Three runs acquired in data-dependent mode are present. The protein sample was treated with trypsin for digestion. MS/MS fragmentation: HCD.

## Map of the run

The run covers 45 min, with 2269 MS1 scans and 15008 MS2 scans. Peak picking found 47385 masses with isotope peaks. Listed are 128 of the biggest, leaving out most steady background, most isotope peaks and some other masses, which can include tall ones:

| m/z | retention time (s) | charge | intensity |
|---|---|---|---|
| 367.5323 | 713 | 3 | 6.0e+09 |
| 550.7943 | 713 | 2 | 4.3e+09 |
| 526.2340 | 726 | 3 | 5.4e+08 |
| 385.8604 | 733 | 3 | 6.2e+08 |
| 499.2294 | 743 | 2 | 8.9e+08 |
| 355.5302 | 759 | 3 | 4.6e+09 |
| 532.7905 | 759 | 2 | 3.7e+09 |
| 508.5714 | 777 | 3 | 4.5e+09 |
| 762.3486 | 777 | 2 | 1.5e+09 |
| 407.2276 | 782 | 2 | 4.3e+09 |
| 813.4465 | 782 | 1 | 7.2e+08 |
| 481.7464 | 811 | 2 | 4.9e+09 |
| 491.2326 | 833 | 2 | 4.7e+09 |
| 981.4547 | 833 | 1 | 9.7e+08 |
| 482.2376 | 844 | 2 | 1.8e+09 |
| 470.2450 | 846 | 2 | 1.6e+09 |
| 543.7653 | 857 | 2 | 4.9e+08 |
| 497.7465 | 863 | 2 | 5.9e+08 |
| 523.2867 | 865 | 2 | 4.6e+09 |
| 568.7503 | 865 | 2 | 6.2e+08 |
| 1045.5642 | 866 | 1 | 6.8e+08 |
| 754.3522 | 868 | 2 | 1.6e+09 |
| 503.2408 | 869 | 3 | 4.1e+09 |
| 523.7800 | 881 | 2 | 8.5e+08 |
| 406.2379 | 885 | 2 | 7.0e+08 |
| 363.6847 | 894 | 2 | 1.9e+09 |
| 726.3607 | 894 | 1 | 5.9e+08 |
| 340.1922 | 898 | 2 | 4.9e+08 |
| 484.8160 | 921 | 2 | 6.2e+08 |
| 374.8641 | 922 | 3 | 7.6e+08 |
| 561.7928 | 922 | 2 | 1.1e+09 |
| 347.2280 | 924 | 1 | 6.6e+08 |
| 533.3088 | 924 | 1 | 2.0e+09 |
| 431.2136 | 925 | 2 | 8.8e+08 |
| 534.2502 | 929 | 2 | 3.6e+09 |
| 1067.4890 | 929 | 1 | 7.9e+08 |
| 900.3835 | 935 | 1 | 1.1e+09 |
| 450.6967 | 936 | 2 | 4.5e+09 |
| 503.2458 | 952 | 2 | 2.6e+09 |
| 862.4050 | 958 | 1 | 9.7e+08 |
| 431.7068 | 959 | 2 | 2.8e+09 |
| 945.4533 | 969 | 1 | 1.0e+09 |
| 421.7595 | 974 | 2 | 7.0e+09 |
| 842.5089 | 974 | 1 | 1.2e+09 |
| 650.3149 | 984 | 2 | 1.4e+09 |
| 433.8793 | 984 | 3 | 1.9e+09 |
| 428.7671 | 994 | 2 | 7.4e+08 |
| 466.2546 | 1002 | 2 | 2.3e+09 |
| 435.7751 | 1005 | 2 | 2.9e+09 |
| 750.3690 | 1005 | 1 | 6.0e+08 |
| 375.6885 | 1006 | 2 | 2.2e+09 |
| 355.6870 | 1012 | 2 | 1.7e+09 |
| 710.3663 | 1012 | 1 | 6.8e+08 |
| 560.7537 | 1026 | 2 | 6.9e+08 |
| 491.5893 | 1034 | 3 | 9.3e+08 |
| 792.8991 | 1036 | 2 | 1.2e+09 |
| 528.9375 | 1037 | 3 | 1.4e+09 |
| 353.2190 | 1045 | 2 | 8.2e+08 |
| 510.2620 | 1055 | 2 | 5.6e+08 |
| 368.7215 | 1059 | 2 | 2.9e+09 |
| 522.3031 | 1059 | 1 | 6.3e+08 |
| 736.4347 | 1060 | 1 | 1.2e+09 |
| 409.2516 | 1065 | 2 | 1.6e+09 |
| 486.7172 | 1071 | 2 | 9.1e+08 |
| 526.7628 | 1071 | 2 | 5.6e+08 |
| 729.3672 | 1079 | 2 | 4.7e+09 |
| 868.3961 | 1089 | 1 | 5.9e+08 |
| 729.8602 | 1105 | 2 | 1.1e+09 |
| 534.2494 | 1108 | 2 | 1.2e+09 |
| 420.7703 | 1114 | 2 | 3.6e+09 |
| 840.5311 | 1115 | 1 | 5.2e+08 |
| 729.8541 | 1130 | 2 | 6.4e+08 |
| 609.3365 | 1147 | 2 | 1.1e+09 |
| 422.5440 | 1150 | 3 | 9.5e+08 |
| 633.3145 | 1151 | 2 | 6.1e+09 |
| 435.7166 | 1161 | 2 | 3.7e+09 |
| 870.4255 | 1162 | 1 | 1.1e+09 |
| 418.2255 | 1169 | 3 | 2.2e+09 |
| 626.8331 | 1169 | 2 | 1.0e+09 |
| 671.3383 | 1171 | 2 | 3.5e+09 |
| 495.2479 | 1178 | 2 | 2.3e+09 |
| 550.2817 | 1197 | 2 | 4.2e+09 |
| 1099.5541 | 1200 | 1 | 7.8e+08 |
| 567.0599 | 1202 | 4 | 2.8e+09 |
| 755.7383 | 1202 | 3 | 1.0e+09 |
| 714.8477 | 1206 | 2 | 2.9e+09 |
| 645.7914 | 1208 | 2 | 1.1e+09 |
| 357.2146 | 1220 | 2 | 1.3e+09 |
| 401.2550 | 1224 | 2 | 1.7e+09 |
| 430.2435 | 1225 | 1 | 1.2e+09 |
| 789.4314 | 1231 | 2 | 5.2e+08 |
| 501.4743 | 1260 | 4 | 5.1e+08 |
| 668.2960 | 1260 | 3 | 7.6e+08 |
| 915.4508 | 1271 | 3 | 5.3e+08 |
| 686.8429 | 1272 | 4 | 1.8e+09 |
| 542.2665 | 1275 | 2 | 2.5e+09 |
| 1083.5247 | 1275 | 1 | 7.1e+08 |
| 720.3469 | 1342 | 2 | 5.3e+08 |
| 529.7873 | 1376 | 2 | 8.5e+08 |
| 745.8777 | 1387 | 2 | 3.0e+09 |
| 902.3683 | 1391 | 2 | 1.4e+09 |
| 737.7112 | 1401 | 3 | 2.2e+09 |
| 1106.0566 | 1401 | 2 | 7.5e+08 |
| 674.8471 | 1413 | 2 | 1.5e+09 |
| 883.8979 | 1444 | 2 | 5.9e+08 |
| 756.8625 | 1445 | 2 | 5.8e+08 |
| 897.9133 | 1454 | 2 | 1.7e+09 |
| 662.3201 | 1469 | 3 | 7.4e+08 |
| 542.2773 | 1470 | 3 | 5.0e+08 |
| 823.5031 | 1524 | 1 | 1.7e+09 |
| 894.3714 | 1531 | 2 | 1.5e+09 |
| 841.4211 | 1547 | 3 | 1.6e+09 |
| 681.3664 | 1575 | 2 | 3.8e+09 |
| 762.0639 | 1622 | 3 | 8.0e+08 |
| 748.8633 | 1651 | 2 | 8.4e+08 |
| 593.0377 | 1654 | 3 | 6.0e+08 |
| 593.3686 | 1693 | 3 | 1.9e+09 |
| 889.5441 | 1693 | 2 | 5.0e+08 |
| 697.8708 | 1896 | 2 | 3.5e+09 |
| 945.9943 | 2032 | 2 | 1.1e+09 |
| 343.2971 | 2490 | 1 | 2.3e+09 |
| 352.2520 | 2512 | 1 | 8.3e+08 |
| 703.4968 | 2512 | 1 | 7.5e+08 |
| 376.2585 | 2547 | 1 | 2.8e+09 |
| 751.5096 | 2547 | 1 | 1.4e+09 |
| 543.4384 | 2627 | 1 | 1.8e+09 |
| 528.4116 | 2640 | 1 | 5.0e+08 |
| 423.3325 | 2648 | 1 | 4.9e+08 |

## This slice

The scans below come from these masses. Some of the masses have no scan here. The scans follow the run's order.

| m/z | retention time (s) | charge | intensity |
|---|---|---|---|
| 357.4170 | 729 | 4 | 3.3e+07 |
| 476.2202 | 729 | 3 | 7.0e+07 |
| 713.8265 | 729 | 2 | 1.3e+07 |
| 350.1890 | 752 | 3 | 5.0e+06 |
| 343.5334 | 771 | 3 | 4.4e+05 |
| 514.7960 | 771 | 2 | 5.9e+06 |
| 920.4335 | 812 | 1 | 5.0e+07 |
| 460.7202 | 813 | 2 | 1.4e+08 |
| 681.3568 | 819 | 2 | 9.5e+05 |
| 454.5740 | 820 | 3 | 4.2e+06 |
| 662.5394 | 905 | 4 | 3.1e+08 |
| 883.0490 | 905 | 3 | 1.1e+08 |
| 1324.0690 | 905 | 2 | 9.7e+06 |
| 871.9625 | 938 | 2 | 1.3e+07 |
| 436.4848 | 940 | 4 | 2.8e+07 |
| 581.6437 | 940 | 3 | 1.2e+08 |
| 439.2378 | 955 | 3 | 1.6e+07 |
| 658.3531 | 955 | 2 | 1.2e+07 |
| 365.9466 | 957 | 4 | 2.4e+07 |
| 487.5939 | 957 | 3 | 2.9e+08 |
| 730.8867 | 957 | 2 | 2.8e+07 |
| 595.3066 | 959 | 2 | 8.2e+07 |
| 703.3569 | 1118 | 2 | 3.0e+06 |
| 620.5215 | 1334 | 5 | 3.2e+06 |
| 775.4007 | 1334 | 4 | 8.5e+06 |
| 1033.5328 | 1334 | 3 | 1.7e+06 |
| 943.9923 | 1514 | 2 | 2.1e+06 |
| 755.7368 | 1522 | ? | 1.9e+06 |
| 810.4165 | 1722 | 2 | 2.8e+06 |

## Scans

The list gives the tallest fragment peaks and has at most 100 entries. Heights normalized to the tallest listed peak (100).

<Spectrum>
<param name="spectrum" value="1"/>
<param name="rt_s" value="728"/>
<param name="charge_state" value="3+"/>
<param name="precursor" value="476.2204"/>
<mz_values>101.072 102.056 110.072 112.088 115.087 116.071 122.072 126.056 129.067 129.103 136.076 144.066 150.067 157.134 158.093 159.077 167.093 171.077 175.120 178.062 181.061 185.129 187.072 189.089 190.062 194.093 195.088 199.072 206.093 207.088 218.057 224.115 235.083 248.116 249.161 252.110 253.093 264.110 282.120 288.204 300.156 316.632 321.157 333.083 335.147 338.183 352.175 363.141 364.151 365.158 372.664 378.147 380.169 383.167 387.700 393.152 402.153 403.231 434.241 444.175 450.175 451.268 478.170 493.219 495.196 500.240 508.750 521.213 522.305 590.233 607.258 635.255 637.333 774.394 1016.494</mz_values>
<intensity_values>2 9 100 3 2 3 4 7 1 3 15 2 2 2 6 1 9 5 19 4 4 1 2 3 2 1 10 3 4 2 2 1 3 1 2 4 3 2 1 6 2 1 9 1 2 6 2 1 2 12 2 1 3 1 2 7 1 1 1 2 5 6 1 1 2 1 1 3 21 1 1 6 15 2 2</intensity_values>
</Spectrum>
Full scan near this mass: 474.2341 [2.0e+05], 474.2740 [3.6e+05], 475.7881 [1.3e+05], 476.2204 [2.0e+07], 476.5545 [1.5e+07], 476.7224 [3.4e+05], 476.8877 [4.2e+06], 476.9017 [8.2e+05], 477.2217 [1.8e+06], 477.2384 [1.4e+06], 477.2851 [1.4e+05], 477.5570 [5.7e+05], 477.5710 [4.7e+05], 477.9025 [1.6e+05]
Match: ESGHGANHDALYR
Certainty: 99%
Peaks accounted for: 101.072 -> internal-GA-CO, 102.056 -> a1, 110.072 -> imm(H), 112.088 -> imm(R-NH3), 129.067 -> internal-GA, 136.076 -> imm(Y), 157.134 -> internal-AL-CO, 158.093 -> y1-NH3, 159.077 -> internal-DA-CO, 167.093 -> internal-GH-CO, 175.120 -> y1, 185.129 -> internal-AL, 187.072 -> internal-DA, 189.089 -> a2, 195.088 -> internal-GH, 199.072 -> b2-H2O, 224.115 -> internal-NH-CO, 252.110 -> internal-NH, 253.093 -> internal-HD, 264.110 -> internal-SGH-H2O, 282.120 -> internal-SGH, 300.156 -> internal-DAL, 321.157 -> y2-NH3, 338.183 -> y2, 380.169 -> internal-HGAN, 387.700 -> y6^2, 393.152 -> b4-H2O, 434.241 -> y3-NH3, 444.175 -> b9-H2O^2, 450.175 -> b5-H2O, 451.268 -> y3, 500.240 -> y9-NH3^2, 508.750 -> y9^2, 521.213 -> b6-H2O, 522.305 -> y4, 635.255 -> b7-H2O, 637.333 -> y5, 774.394 -> y6, 1016.494 -> y9

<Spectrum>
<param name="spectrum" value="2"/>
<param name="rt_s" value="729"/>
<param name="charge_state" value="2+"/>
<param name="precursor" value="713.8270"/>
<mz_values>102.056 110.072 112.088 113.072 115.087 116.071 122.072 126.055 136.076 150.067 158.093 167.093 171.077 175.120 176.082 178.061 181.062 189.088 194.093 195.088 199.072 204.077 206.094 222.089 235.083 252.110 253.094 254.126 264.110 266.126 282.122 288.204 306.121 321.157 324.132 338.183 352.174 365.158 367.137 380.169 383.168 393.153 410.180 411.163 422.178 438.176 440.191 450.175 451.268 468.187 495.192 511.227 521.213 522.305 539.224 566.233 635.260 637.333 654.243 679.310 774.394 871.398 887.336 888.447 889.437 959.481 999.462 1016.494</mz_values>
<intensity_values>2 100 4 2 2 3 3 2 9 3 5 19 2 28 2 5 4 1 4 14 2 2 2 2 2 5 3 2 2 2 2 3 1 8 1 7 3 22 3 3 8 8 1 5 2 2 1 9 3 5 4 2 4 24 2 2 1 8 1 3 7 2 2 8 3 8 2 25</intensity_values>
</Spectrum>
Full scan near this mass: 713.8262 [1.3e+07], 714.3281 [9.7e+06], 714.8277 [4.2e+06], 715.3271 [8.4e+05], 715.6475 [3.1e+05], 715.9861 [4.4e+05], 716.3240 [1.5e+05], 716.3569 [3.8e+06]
The same neutral mass as scan 1, at another charge and at about the same time. The peaks in common include scan 1's y1, y2, y3, y4, y5, y6 and y9.
Match: ESGHGANHDALYR
Certainty: 99%
Peaks accounted for: 102.056 -> a1, 110.072 -> imm(H), 112.088 -> imm(R-NH3), 136.076 -> imm(Y), 158.093 -> y1-NH3, 167.093 -> internal-GH-CO, 175.120 -> y1, 189.088 -> a2, 195.088 -> internal-GH, 199.072 -> b2-H2O, 252.110 -> internal-NH, 253.094 -> internal-HD, 264.110 -> internal-SGH-H2O, 266.126 -> internal-HGA, 282.122 -> internal-SGH, 321.157 -> y2-NH3, 324.132 -> internal-HDA, 338.183 -> y2, 367.137 -> internal-NHD, 380.169 -> internal-HGAN, 383.168 -> a4, 393.153 -> b4-H2O, 411.163 -> b4, 438.176 -> internal-ANHD, 440.191 -> a5, 450.175 -> b5-H2O, 451.268 -> y3, 468.187 -> b5, 511.227 -> a6, 521.213 -> b6-H2O, 522.305 -> y4, 539.224 -> b6, 635.260 -> b7-H2O, 637.333 -> y5, 774.394 -> y6, 871.398 -> y7-NH3, 887.336 -> b9-H2O, 888.447 -> y7, 959.481 -> y8, 999.462 -> y9-NH3, 1016.494 -> y9

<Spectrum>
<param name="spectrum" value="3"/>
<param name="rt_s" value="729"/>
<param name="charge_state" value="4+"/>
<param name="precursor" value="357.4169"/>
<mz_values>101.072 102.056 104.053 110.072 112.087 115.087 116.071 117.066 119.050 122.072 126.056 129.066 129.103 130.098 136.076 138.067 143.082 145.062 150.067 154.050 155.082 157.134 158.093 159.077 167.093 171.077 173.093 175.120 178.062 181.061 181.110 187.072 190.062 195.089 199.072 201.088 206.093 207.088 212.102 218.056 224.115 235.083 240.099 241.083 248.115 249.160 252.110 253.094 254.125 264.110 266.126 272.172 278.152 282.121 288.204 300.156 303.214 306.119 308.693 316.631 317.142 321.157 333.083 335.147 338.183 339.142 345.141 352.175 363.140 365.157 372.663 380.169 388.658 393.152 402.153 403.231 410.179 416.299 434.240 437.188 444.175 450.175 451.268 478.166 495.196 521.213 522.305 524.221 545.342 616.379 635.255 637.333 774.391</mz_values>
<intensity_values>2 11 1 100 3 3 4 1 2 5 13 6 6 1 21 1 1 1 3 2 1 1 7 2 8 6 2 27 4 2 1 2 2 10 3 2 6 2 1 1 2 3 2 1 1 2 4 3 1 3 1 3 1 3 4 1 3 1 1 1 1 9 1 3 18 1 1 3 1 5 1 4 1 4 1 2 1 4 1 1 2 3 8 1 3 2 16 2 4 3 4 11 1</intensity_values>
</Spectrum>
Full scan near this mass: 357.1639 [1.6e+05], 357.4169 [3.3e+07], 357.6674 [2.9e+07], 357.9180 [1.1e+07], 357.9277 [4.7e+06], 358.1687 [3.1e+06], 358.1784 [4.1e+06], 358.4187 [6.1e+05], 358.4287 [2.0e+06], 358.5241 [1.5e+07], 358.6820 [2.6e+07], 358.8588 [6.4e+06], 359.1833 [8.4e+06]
Same neutral mass as scan 1, at another charge and at about the same time. Shared peaks include that scan's y1, y2, y3, y4, y5 and y6.
Match: ESGHGANHDALYR
Certainty: 99%
Peaks accounted for: 101.072 -> internal-GA-CO, 102.056 -> a1, 110.072 -> imm(H), 112.087 -> imm(R-NH3), 117.066 -> internal-SG-CO, 129.066 -> internal-GA, 136.076 -> imm(Y), 145.062 -> internal-SG, 158.093 -> y1-NH3, 159.077 -> internal-DA-CO, 167.093 -> internal-GH-CO, 175.120 -> y1, 187.072 -> internal-DA, 195.089 -> internal-GH, 199.072 -> b2-H2O, 224.115 -> internal-NH-CO, 252.110 -> internal-NH, 253.094 -> internal-HD, 264.110 -> b8^3, 266.126 -> internal-HGA, 282.121 -> internal-SGH, 300.156 -> internal-DAL, 321.157 -> y2-NH3, 338.183 -> y2, 339.142 -> internal-SGHG, 380.169 -> internal-HGAN, 393.152 -> b4-H2O, 434.240 -> y3-NH3, 444.175 -> b9-H2O^2, 450.175 -> b5-H2O, 451.268 -> y3, 521.213 -> b6-H2O, 522.305 -> y4, 635.255 -> b7-H2O, 637.333 -> y5, 774.391 -> y6

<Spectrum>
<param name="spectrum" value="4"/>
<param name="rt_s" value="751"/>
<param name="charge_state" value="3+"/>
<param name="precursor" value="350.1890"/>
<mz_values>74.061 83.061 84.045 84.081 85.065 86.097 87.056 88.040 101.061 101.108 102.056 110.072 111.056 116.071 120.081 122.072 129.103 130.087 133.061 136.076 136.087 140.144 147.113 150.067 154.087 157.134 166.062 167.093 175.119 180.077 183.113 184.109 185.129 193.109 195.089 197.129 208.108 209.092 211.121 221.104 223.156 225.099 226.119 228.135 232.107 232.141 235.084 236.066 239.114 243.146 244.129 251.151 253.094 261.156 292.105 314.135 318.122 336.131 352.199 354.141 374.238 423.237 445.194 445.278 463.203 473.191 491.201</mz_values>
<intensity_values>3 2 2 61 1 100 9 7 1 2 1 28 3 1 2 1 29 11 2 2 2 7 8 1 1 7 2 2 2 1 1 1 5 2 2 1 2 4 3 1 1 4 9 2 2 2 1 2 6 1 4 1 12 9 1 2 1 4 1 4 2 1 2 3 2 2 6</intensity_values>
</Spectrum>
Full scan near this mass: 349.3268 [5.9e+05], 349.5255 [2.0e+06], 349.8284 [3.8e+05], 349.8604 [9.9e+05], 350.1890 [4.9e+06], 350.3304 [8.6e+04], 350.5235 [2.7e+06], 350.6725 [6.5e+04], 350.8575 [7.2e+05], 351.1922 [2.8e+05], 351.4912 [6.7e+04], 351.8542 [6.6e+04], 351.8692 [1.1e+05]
Match: DHTHLALNK
Certainty: 99%
Peaks accounted for: 74.061 -> y1^2, 84.081 -> imm(K-NH3), 86.097 -> imm(L/I), 87.056 -> imm(N), 88.040 -> a1, 101.108 -> imm(K), 110.072 -> imm(H), 129.103 -> y1-H2O, 130.087 -> y1-NH3, 147.113 -> y1, 157.134 -> internal-LA-CO, 185.129 -> internal-LA, 211.121 -> internal-HT-CO, 221.104 -> internal-HT-H2O, 223.156 -> internal-HL-CO, 225.099 -> a2, 228.135 -> internal-LN, 235.084 -> b2-H2O, 239.114 -> internal-HT, 243.146 -> y2-H2O, 244.129 -> y2-NH3, 251.151 -> internal-HL, 253.094 -> b2, 261.156 -> y2, 336.131 -> b3-H2O, 352.199 -> internal-THL, 354.141 -> b3, 374.238 -> y3, 423.237 -> internal-THLA, 445.278 -> y4, 463.203 -> a4, 473.191 -> b4-H2O, 491.201 -> b4

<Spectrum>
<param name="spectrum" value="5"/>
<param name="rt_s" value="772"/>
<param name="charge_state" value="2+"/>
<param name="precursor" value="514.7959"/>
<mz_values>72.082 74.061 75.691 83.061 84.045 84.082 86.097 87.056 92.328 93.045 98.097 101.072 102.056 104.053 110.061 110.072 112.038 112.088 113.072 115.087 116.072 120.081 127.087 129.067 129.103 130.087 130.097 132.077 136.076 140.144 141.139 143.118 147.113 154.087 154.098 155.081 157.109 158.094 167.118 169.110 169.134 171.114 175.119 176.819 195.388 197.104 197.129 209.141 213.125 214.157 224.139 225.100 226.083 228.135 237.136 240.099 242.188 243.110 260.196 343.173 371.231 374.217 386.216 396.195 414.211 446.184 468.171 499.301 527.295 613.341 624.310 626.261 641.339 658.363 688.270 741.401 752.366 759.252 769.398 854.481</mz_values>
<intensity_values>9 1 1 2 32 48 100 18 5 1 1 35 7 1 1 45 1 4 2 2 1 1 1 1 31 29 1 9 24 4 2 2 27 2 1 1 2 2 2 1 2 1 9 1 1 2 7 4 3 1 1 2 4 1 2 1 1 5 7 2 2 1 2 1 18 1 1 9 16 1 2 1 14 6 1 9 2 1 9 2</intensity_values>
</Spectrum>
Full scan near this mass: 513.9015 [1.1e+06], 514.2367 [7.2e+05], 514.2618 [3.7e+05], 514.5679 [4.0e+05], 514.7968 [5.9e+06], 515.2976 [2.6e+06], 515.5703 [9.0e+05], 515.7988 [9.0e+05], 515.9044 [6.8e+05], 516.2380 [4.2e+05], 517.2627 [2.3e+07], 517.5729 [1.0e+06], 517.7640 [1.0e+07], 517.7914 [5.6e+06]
Match: RGEAINQLK
Certainty: 99%
Peaks accounted for: 84.045 -> imm(E-H2O), 84.082 -> imm(K-NH3), 86.097 -> imm(L/I), 87.056 -> imm(N), 101.072 -> imm(Q), 102.056 -> imm(E), 112.088 -> imm(R-NH3), 129.103 -> y1-H2O, 130.087 -> y1-NH3, 147.113 -> y1, 197.104 -> b2-NH3, 242.188 -> y2-H2O, 260.196 -> y2, 343.173 -> b3, 371.231 -> y3-NH3, 386.216 -> a4, 414.211 -> b4, 499.301 -> a5, 527.295 -> b5, 613.341 -> a6, 624.310 -> b6-NH3, 641.339 -> b6, 741.401 -> a7, 752.366 -> b7-NH3, 769.398 -> b7, 854.481 -> y8-H2O

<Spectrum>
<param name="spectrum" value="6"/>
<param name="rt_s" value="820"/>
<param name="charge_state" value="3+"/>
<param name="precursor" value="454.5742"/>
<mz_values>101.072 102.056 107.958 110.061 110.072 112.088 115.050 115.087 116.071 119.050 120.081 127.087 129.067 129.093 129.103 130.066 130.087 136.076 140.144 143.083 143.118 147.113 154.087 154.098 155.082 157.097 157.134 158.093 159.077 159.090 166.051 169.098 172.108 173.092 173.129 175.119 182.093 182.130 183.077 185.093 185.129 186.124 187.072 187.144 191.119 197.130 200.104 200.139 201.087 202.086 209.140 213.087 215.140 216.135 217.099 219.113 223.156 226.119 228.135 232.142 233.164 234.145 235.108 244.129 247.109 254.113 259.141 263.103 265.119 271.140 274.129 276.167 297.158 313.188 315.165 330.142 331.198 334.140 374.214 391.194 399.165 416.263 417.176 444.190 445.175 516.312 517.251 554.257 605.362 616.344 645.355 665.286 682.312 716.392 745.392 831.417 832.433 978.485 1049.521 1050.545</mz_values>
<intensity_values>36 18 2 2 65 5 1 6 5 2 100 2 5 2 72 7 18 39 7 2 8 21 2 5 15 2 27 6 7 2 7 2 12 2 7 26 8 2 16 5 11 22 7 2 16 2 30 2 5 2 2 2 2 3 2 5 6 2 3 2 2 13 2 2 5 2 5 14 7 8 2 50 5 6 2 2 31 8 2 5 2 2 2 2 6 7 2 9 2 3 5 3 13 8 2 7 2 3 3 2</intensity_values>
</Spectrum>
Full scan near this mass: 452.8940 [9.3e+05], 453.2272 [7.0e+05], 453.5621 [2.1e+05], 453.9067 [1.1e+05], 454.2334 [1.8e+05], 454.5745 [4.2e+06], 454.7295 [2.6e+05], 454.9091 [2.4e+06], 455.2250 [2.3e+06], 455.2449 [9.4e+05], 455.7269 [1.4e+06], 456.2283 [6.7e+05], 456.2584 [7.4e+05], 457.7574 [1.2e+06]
Match: IAQAFDAEGKPSK
Certainty: 99%
Peaks accounted for: 101.072 -> imm(Q), 102.056 -> imm(E), 120.081 -> imm(F), 129.103 -> y1-H2O, 130.087 -> y1-NH3, 147.113 -> y1, 157.097 -> y3-H2O^2, 157.134 -> a2, 185.129 -> b2, 216.135 -> y2-H2O, 234.145 -> y2, 271.140 -> internal-AQA, 297.158 -> internal-EGK-H2O, 313.188 -> b3, 315.165 -> internal-EGK, 331.198 -> y3, 334.140 -> internal-AFD, 516.312 -> y5, 645.355 -> y6, 716.392 -> y7, 831.417 -> y8, 978.485 -> y9, 1049.521 -> y10

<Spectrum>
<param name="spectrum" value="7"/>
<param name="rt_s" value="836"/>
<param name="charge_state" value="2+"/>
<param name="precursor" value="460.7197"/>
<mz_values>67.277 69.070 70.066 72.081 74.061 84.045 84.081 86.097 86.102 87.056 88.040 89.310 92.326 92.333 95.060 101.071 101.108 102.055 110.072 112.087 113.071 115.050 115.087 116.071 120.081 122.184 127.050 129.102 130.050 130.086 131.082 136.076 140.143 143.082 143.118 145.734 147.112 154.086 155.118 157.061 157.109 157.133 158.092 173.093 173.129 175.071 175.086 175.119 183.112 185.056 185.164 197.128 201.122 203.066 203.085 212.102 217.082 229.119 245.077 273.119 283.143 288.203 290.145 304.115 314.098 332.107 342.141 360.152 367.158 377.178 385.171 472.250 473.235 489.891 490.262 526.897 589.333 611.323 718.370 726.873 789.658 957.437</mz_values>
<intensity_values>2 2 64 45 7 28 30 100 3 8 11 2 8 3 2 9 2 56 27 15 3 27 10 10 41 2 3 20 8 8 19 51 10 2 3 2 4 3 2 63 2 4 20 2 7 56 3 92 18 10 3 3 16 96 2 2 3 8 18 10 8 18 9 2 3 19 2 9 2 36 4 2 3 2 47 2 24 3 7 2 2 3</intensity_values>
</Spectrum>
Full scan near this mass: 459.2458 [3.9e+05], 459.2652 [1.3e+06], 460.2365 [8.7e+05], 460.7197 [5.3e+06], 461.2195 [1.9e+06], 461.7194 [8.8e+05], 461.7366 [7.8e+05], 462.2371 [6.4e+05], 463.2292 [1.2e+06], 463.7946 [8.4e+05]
Match: SDEVLSDR
Certainty: 99%
Peaks accounted for: 72.081 -> imm(V), 84.045 -> imm(E-H2O), 86.097 -> imm(L/I), 88.040 -> imm(D), 102.055 -> imm(E), 112.087 -> imm(R-NH3), 157.109 -> y1-H2O, 158.092 -> y1-NH3, 173.129 -> internal-LS-CO, 175.071 -> a2, 175.119 -> y1, 183.112 -> internal-LS-H2O, 185.056 -> b2-H2O, 201.122 -> internal-LS, 203.066 -> b2, 217.082 -> internal-DE-CO, 229.119 -> internal-EV, 245.077 -> internal-DE, 273.119 -> y2-NH3, 290.145 -> y2, 304.115 -> a3, 314.098 -> b3-H2O, 332.107 -> b3, 360.152 -> y3-NH3, 377.178 -> y3, 472.250 -> y4-H2O, 473.235 -> y4-NH3, 490.262 -> y4, 589.333 -> y5, 718.370 -> y6

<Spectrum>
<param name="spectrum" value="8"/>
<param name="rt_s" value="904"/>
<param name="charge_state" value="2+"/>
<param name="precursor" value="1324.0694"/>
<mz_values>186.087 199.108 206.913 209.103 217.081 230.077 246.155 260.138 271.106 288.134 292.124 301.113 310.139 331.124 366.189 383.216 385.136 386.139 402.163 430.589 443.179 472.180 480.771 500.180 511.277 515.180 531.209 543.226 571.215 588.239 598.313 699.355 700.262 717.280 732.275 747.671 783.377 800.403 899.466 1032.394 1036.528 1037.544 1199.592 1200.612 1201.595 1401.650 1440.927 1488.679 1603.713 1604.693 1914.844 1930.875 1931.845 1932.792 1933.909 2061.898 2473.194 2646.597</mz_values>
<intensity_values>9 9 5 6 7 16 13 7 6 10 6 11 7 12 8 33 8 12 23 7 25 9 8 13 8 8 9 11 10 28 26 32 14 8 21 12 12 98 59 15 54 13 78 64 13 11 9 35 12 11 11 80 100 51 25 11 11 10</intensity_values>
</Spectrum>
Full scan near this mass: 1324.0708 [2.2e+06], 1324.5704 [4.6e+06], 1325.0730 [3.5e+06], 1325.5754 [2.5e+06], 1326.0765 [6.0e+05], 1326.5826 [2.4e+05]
Match: WTDNAEPTEDSSDYHVTTSQHAR
Certainty: 99%
Peaks accounted for: 186.087 -> internal-NA, 199.108 -> internal-PT, 209.103 -> internal-HA, 217.081 -> internal-TD, 230.077 -> internal-DN, 246.155 -> y2, 260.138 -> a2, 288.134 -> b2, 301.113 -> internal-DNA, 331.124 -> internal-TDN, 366.189 -> y3-NH3, 383.216 -> y3, 402.163 -> internal-TDNA, 443.179 -> internal-PTED, 500.180 -> b4-NH3, 511.277 -> y4, 571.215 -> b5-NH3, 588.239 -> b5, 598.313 -> y5, 699.355 -> y6, 700.262 -> b6-NH3, 717.280 -> b6, 783.377 -> y7-NH3, 800.403 -> y7, 899.466 -> y8, 1036.528 -> y9, 1199.592 -> y10, 1401.650 -> y12, 1488.679 -> y13, 1603.713 -> y14, 1930.875 -> y17

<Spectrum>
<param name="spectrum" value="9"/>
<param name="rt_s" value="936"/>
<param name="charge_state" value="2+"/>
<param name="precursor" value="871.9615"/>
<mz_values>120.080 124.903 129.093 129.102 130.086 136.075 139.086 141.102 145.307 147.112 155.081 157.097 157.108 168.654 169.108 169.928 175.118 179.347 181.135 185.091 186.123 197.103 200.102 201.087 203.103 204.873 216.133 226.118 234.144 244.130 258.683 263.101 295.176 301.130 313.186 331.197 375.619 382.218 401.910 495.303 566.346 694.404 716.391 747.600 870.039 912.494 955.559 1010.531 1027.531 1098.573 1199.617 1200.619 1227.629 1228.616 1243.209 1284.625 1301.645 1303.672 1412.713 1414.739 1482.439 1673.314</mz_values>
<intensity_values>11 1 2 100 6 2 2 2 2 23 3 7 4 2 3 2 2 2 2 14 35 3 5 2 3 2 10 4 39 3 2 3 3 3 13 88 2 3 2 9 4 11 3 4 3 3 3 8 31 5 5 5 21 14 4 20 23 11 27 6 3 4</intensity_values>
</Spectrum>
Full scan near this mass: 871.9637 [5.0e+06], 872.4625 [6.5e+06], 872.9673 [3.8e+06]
Against scan 6, the neutral mass is about 381.21 Da heavier. Shared peaks include scan 6's y1, y2, y3 and y7. Shifted by that mass: scan 6's b2 to 566.346 (b6 here), b3 to 694.404 (b7 here).
Match: RGPAIAQAFDAEGKPSK
Certainty: 99%
Peaks accounted for: 120.080 -> imm(F), 129.102 -> y1-H2O, 130.086 -> y1-NH3, 147.112 -> y1, 155.081 -> internal-GP, 157.097 -> internal-PS-CO, 185.091 -> internal-PS, 186.123 -> internal-GK, 197.103 -> b2-NH3, 200.102 -> internal-AQ, 201.087 -> internal-AE, 216.133 -> y2-H2O, 226.118 -> internal-GPA, 234.144 -> y2, 263.101 -> internal-FD, 313.186 -> y3-H2O, 331.197 -> y3, 382.218 -> b4, 495.303 -> b5, 566.346 -> b6, 694.404 -> b7, 716.391 -> y7, 912.494 -> b9, 1027.531 -> b10, 1098.573 -> b11, 1199.617 -> a12, 1200.619 -> a12 iso1, 1227.629 -> b12, 1284.625 -> b13, 1412.713 -> b14, 1414.739 -> y14-H2O

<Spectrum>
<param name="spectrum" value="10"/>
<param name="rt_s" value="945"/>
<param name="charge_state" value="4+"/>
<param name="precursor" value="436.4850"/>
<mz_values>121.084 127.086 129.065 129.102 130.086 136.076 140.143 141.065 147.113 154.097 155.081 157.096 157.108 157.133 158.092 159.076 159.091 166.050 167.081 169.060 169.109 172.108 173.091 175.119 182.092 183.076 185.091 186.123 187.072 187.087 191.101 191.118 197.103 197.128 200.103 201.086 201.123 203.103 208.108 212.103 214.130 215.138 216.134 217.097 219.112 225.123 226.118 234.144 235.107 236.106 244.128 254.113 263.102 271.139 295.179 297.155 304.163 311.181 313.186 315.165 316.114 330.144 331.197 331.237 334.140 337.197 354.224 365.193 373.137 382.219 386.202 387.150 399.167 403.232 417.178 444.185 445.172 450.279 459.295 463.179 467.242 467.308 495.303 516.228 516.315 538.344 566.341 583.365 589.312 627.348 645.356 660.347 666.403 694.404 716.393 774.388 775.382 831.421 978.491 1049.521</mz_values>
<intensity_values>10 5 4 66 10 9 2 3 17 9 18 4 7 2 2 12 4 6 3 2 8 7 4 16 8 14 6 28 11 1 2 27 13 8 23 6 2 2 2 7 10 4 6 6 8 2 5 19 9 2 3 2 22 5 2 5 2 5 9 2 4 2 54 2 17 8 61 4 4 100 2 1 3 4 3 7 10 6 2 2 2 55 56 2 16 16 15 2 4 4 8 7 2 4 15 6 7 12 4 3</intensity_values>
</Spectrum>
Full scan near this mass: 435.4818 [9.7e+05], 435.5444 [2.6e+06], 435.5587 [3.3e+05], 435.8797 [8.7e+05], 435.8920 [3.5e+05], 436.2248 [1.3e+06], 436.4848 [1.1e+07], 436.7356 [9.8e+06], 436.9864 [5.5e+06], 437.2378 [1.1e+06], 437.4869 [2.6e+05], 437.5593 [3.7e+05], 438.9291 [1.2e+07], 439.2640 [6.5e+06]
Same neutral mass as scan 9, in a different charge state and at about the same time. The peaks in common include scan 9's b4, b5, b6, b7, y1, y2, y3 and y7.
Match: RGPAIAQAFDAEGKPSK
Certainty: 99%
Peaks accounted for: 129.102 -> y1-H2O, 130.086 -> y1-NH3, 147.113 -> y1, 157.096 -> y3-H2O^2, 197.103 -> b2-NH3, 214.130 -> b2, 216.134 -> y2-H2O, 226.118 -> internal-GPA, 234.144 -> y2, 271.139 -> internal-AQA, 297.155 -> internal-EGK-H2O, 311.181 -> b3, 313.186 -> y3-H2O, 315.165 -> internal-EGK, 316.114 -> internal-DAE, 331.197 -> y3, 334.140 -> internal-AFD, 354.224 -> a4, 365.193 -> b4-NH3, 373.137 -> internal-DAEG, 382.219 -> b4, 386.202 -> internal-AEGK, 459.295 -> y4, 463.179 -> internal-FDAE, 467.308 -> a5, 495.303 -> b5, 516.315 -> y5, 538.344 -> a6, 566.341 -> b6, 627.348 -> y6-H2O, 645.356 -> y6, 666.403 -> a7, 694.404 -> b7, 716.393 -> y7, 831.421 -> y8, 978.491 -> y9, 1049.521 -> y10

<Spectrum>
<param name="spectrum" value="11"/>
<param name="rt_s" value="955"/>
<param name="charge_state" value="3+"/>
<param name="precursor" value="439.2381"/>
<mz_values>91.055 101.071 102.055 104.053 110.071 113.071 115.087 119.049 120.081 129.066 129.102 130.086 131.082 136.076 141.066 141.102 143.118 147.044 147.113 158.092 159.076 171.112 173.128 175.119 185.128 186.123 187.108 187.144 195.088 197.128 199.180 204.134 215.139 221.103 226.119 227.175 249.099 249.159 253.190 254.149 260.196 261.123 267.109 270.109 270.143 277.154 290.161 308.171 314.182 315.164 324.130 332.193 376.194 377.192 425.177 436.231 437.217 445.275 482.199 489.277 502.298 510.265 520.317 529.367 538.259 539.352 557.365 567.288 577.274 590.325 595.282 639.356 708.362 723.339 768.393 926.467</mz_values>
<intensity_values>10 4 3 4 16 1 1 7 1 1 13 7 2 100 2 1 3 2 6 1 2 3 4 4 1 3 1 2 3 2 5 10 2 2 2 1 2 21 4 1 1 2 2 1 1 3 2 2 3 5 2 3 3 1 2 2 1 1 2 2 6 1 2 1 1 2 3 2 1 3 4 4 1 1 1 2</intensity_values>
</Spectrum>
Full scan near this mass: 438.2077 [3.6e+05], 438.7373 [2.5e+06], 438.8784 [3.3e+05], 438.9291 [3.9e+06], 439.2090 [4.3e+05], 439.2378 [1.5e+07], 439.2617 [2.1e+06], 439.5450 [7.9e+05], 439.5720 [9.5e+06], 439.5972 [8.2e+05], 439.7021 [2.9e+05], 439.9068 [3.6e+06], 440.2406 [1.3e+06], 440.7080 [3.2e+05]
Match: YLLGTEHGIQGK
Certainty: 99%
Peaks accounted for: 101.071 -> imm(Q), 102.055 -> imm(E), 110.071 -> imm(H), 129.102 -> y1-H2O, 130.086 -> y1-NH3, 131.082 -> internal-GT-CO, 136.076 -> imm(Y), 141.066 -> internal-GT-H2O, 143.118 -> internal-LG-CO, 147.113 -> y1, 159.076 -> internal-GT, 171.112 -> internal-LG, 186.123 -> y2-H2O, 187.108 -> y2-NH3, 195.088 -> internal-HG, 199.180 -> internal-LL-CO, 204.134 -> y2, 227.175 -> internal-LL, 249.099 -> internal-EH-H2O, 249.159 -> a2, 267.109 -> internal-EH, 277.154 -> b2, 308.171 -> internal-HGI, 314.182 -> y3-H2O, 315.164 -> y3-NH3, 324.130 -> internal-EHG, 332.193 -> y3, 376.194 -> y7-NH3^2, 425.177 -> internal-GTEH, 436.231 -> internal-HGIQ, 445.275 -> y4, 502.298 -> y5, 639.356 -> y6, 768.393 -> y7, 926.467 -> y9

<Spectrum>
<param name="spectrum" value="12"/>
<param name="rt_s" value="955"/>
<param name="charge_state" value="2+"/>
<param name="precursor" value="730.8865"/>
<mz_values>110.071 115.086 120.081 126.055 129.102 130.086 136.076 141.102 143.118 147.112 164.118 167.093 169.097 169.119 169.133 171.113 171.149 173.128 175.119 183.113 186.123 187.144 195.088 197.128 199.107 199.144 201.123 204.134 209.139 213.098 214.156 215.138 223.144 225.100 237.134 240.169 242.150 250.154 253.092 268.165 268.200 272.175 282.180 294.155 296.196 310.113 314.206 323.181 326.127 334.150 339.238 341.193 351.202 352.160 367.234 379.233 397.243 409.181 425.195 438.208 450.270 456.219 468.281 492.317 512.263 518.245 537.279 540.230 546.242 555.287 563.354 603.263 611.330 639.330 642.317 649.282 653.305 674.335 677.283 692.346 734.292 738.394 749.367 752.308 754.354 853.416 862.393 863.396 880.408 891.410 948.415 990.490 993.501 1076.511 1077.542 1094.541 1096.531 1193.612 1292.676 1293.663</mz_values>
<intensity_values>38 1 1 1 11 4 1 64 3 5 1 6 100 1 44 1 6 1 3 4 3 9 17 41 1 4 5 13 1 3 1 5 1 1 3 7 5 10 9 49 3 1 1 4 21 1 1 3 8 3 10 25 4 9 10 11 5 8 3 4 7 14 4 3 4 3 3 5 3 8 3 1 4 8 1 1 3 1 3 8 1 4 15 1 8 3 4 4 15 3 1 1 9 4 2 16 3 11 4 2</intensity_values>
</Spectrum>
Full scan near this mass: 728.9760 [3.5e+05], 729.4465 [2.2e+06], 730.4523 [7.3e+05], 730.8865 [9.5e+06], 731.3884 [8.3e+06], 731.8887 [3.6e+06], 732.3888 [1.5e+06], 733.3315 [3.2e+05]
Match: APVVTIMGHVDHGK
Certainty: 99%
Peaks accounted for: 110.071 -> imm(H), 129.102 -> y1-H2O, 130.086 -> y1-NH3, 141.102 -> a2, 147.112 -> y1, 167.093 -> internal-GH-CO, 169.097 -> b2, 169.133 -> internal-PV-CO, 171.149 -> internal-VV-CO, 173.128 -> internal-VT-CO, 183.113 -> internal-VT-H2O, 186.123 -> y2-H2O, 187.144 -> internal-TI-CO, 195.088 -> internal-GH, 197.128 -> internal-PV, 199.144 -> internal-VV, 201.123 -> internal-VT, 204.134 -> y2, 209.139 -> internal-HV-CO, 215.138 -> internal-TI, 225.100 -> internal-DH-CO, 237.134 -> internal-HV, 240.169 -> a3, 250.154 -> b3-H2O, 253.092 -> internal-DH, 268.165 -> b3, 294.155 -> internal-GHV, 296.196 -> internal-PVV, 310.113 -> internal-DHG, 314.206 -> internal-VTI, 323.181 -> y3-H2O, 326.127 -> internal-MGH, 339.238 -> a4, 341.193 -> y3, 352.160 -> internal-HVD, 367.234 -> b4, 397.243 -> internal-PVVT, 409.181 -> internal-GHVD, 425.195 -> internal-MGHV, 438.208 -> y4-H2O, 450.270 -> b5-H2O, 456.219 -> y4, 468.281 -> b5, 537.279 -> y5-H2O, 555.287 -> y5, 563.354 -> b6-H2O, 674.335 -> y6-H2O, 692.346 -> y6, 749.367 -> y7, 862.393 -> y8-H2O, 880.408 -> y8, 993.501 -> y9, 1094.541 -> y10, 1193.612 -> y11, 1292.676 -> y12

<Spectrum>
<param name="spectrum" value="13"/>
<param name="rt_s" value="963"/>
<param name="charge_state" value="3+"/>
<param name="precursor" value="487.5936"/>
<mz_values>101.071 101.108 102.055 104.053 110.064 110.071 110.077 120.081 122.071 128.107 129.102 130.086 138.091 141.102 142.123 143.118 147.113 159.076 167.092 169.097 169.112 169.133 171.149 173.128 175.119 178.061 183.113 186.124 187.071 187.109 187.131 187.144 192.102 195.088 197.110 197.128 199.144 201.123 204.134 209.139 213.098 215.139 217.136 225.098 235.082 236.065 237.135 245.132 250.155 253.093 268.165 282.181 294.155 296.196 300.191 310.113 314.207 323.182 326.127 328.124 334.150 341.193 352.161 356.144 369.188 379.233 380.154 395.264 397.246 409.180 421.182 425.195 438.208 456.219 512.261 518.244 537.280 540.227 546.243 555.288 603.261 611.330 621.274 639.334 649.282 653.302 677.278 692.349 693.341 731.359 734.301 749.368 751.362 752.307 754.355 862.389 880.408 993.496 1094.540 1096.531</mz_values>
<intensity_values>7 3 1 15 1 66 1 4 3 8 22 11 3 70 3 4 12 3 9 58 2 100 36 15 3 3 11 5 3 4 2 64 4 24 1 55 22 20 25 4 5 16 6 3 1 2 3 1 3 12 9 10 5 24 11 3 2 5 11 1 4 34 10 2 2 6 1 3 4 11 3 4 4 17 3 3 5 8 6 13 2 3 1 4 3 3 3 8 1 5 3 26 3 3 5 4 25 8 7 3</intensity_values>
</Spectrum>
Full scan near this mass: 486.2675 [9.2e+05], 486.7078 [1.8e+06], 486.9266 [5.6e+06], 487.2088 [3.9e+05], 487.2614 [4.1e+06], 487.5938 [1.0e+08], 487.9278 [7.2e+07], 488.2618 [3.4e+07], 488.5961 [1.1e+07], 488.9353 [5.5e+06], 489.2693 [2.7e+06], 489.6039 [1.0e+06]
The same neutral mass as scan 12, at another charge and at about the same time. The peaks in common include that scan's y3, y4, y5, y6, y7, y8, y9 and y10.
Match: APVVTIMGHVDHGK
Certainty: 99%
Peaks accounted for: 101.108 -> imm(K), 104.053 -> imm(M), 110.071 -> imm(H), 129.102 -> y1-H2O, 130.086 -> y1-NH3, 141.102 -> a2, 147.113 -> y1, 169.097 -> b2, 186.124 -> y2-H2O, 187.109 -> y2-NH3, 204.134 -> y2, 250.155 -> b3-H2O, 268.165 -> b3, 282.181 -> internal-VVT-H2O, 294.155 -> internal-GHV, 296.196 -> internal-PVV, 300.191 -> internal-VVT, 310.113 -> internal-DHG, 314.207 -> internal-VTI, 323.182 -> y3-H2O, 326.127 -> internal-MGH, 341.193 -> y3, 352.161 -> internal-HVD, 397.246 -> internal-PVVT, 409.180 -> internal-GHVD, 425.195 -> internal-MGHV, 438.208 -> y4-H2O, 456.219 -> y4, 537.280 -> y5-H2O, 555.288 -> y5, 692.349 -> y6, 731.359 -> y7-H2O, 749.368 -> y7, 880.408 -> y8, 993.496 -> y9, 1094.540 -> y10

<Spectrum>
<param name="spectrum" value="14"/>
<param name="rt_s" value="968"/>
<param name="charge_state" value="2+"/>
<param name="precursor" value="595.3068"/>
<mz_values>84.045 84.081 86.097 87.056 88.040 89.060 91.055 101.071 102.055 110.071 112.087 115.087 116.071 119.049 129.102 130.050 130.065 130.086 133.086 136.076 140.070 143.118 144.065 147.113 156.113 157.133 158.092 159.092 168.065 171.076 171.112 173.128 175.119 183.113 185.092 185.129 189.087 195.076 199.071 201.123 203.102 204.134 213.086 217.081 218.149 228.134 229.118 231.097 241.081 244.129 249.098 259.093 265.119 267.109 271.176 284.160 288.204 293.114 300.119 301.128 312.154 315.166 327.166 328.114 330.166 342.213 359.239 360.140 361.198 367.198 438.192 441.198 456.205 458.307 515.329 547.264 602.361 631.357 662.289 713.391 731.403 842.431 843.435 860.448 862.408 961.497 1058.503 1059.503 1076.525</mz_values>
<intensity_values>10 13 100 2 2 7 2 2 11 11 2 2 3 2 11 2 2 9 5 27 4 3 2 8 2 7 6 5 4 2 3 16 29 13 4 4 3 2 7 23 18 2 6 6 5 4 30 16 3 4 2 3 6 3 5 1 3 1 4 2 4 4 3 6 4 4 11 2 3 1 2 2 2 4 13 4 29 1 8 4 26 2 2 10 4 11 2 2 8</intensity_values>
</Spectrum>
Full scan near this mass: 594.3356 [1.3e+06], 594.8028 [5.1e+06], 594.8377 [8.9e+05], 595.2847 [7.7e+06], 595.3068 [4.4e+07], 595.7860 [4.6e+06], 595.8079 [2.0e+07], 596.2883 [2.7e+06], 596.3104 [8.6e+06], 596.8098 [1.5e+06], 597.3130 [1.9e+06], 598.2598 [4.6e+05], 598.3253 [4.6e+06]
Match: LDTEESGVALR
Certainty: 99%
Peaks accounted for: 84.045 -> imm(E-H2O), 86.097 -> imm(L/I), 88.040 -> imm(D), 102.055 -> imm(E), 112.087 -> imm(R-NH3), 143.118 -> internal-VA-CO, 157.133 -> internal-AL-CO, 158.092 -> y1-NH3, 171.112 -> internal-VA, 175.119 -> y1, 185.129 -> internal-AL, 189.087 -> internal-DT-CO, 199.071 -> internal-DT-H2O, 201.123 -> a2, 203.102 -> internal-TE-CO, 213.086 -> internal-TE-H2O, 217.081 -> internal-DT, 228.134 -> internal-GVA, 229.118 -> b2, 231.097 -> internal-TE, 241.081 -> internal-EE-H2O, 244.129 -> internal-SGV, 259.093 -> internal-EE, 271.176 -> y2-NH3, 288.204 -> y2, 312.154 -> b3-H2O, 315.166 -> internal-SGVA, 330.166 -> b3, 342.213 -> y3-NH3, 359.239 -> y3, 360.140 -> internal-TEE, 441.198 -> b4-H2O, 458.307 -> y4, 515.329 -> y5, 602.361 -> y6, 713.391 -> y7-H2O, 731.403 -> y7, 842.431 -> y8-H2O, 860.448 -> y8, 961.497 -> y9, 1058.503 -> y10-H2O, 1059.503 -> y10-NH3, 1076.525 -> y10

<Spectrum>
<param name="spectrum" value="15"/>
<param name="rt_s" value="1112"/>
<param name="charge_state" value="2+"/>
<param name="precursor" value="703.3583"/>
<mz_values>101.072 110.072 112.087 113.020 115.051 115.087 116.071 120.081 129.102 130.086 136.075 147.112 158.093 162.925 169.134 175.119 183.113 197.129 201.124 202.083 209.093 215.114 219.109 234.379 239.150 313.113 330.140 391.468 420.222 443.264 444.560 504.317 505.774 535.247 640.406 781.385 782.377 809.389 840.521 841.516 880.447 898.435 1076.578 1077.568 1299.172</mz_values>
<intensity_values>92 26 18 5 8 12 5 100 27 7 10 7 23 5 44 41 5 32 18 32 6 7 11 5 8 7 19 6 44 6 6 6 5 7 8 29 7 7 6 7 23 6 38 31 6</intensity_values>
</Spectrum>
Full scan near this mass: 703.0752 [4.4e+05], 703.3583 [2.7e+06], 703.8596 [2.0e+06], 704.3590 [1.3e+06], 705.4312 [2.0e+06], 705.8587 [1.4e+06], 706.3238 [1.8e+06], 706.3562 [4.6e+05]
Match: SNQPVVFVDSTGR
Certainty: 99%
Peaks accounted for: 101.072 -> imm(Q), 112.087 -> imm(R-NH3), 120.081 -> imm(F), 158.093 -> y1-NH3, 169.134 -> internal-PV-CO, 175.119 -> y1, 197.129 -> internal-PV, 202.083 -> b2, 215.114 -> y2-NH3, 313.113 -> b3-NH3, 330.140 -> b3, 420.222 -> y4, 443.264 -> internal-PVVF, 535.247 -> y5, 781.385 -> y7, 880.447 -> y8, 1076.578 -> y10

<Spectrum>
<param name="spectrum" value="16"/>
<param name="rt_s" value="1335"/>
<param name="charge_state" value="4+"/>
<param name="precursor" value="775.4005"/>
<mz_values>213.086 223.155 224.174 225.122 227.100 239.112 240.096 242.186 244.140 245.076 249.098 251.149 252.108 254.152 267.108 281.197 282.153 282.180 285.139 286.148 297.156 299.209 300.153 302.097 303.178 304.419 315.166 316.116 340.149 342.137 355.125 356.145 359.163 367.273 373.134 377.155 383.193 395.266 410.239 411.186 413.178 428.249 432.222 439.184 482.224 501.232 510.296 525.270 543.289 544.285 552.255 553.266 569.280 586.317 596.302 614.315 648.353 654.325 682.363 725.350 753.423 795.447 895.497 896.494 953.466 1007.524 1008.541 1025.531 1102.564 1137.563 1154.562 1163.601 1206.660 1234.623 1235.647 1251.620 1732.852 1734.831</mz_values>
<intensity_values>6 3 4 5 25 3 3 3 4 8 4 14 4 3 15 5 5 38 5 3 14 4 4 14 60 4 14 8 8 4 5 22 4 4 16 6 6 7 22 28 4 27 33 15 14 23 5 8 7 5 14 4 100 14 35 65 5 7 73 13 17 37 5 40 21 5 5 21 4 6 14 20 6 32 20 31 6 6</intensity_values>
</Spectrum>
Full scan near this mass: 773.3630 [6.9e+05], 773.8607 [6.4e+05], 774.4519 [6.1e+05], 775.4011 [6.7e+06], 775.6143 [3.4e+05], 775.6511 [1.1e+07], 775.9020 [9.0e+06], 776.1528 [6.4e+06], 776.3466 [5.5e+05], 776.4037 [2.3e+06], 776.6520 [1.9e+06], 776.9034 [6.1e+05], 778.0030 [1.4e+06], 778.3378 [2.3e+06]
Match: ADEGKLPLALDSRPPSEAPEETLLHEQR
Certainty: 99%
Peaks accounted for: 223.155 -> internal-LH-CO, 239.112 -> internal-HE-CO, 242.186 -> internal-KL, 244.140 -> internal-SR, 245.076 -> internal-DE, 249.098 -> internal-HE-H2O, 251.149 -> internal-LH, 267.108 -> internal-HE, 282.180 -> internal-PLA, 285.139 -> y4^2, 286.148 -> y2-NH3, 297.156 -> internal-EGK-H2O, 299.209 -> internal-GKL, 300.153 -> internal-ALD, 302.097 -> internal-DEG, 303.178 -> y2, 315.166 -> internal-EGK, 316.116 -> b3, 355.125 -> b4-H2O, 356.145 -> internal-PEE, 373.134 -> b4, 395.266 -> internal-LPLA, 411.186 -> internal-PPSE, 428.249 -> internal-EGKL, 432.222 -> y3, 482.224 -> internal-PPSEA, 501.232 -> b5, 510.296 -> internal-PLALD, 552.255 -> y4-NH3, 569.280 -> y4, 586.317 -> a6, 596.302 -> b6-H2O, 614.315 -> b6, 682.363 -> y5, 795.447 -> y6, 895.497 -> b9, 896.494 -> y7, 1007.524 -> y8-H2O, 1025.531 -> y8, 1102.564 -> y19^2, 1137.563 -> y9-NH3, 1154.562 -> y9, 1234.623 -> y10-NH3, 1251.620 -> y10, 1732.852 -> y15

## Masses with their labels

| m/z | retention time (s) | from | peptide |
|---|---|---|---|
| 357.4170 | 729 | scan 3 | ESGHGANHDALYR |
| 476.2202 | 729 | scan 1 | ESGHGANHDALYR |
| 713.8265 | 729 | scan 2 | ESGHGANHDALYR |
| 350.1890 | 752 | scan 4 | DHTHLALNK |
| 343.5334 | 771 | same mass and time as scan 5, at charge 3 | RGEAINQLK |
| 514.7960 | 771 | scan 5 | RGEAINQLK |
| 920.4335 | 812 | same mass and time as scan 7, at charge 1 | SDEVLSDR |
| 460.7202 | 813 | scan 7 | SDEVLSDR |
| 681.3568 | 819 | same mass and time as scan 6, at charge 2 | IAQAFDAEGKPSK |
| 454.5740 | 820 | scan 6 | IAQAFDAEGKPSK |
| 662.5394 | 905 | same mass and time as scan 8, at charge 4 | WTDNAEPTEDSSDYHVTTSQHAR |
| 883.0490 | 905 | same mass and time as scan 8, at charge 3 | WTDNAEPTEDSSDYHVTTSQHAR |
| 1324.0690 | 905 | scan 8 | WTDNAEPTEDSSDYHVTTSQHAR |
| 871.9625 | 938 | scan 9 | RGPAIAQAFDAEGKPSK |
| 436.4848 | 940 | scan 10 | RGPAIAQAFDAEGKPSK |
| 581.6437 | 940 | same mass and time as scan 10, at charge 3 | RGPAIAQAFDAEGKPSK |
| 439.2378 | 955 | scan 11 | YLLGTEHGIQGK |
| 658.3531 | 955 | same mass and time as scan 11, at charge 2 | YLLGTEHGIQGK |
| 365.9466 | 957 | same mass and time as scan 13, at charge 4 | APVVTIMGHVDHGK |
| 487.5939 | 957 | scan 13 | APVVTIMGHVDHGK |
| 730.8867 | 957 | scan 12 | APVVTIMGHVDHGK |
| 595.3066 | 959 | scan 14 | LDTEESGVALR |
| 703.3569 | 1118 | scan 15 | SNQPVVFVDSTGR |
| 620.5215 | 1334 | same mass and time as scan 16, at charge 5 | ADEGKLPLALDSRPPSEAPEETLLHEQR |
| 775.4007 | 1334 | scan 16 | ADEGKLPLALDSRPPSEAPEETLLHEQR |
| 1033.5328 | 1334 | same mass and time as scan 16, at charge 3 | ADEGKLPLALDSRPPSEAPEETLLHEQR |
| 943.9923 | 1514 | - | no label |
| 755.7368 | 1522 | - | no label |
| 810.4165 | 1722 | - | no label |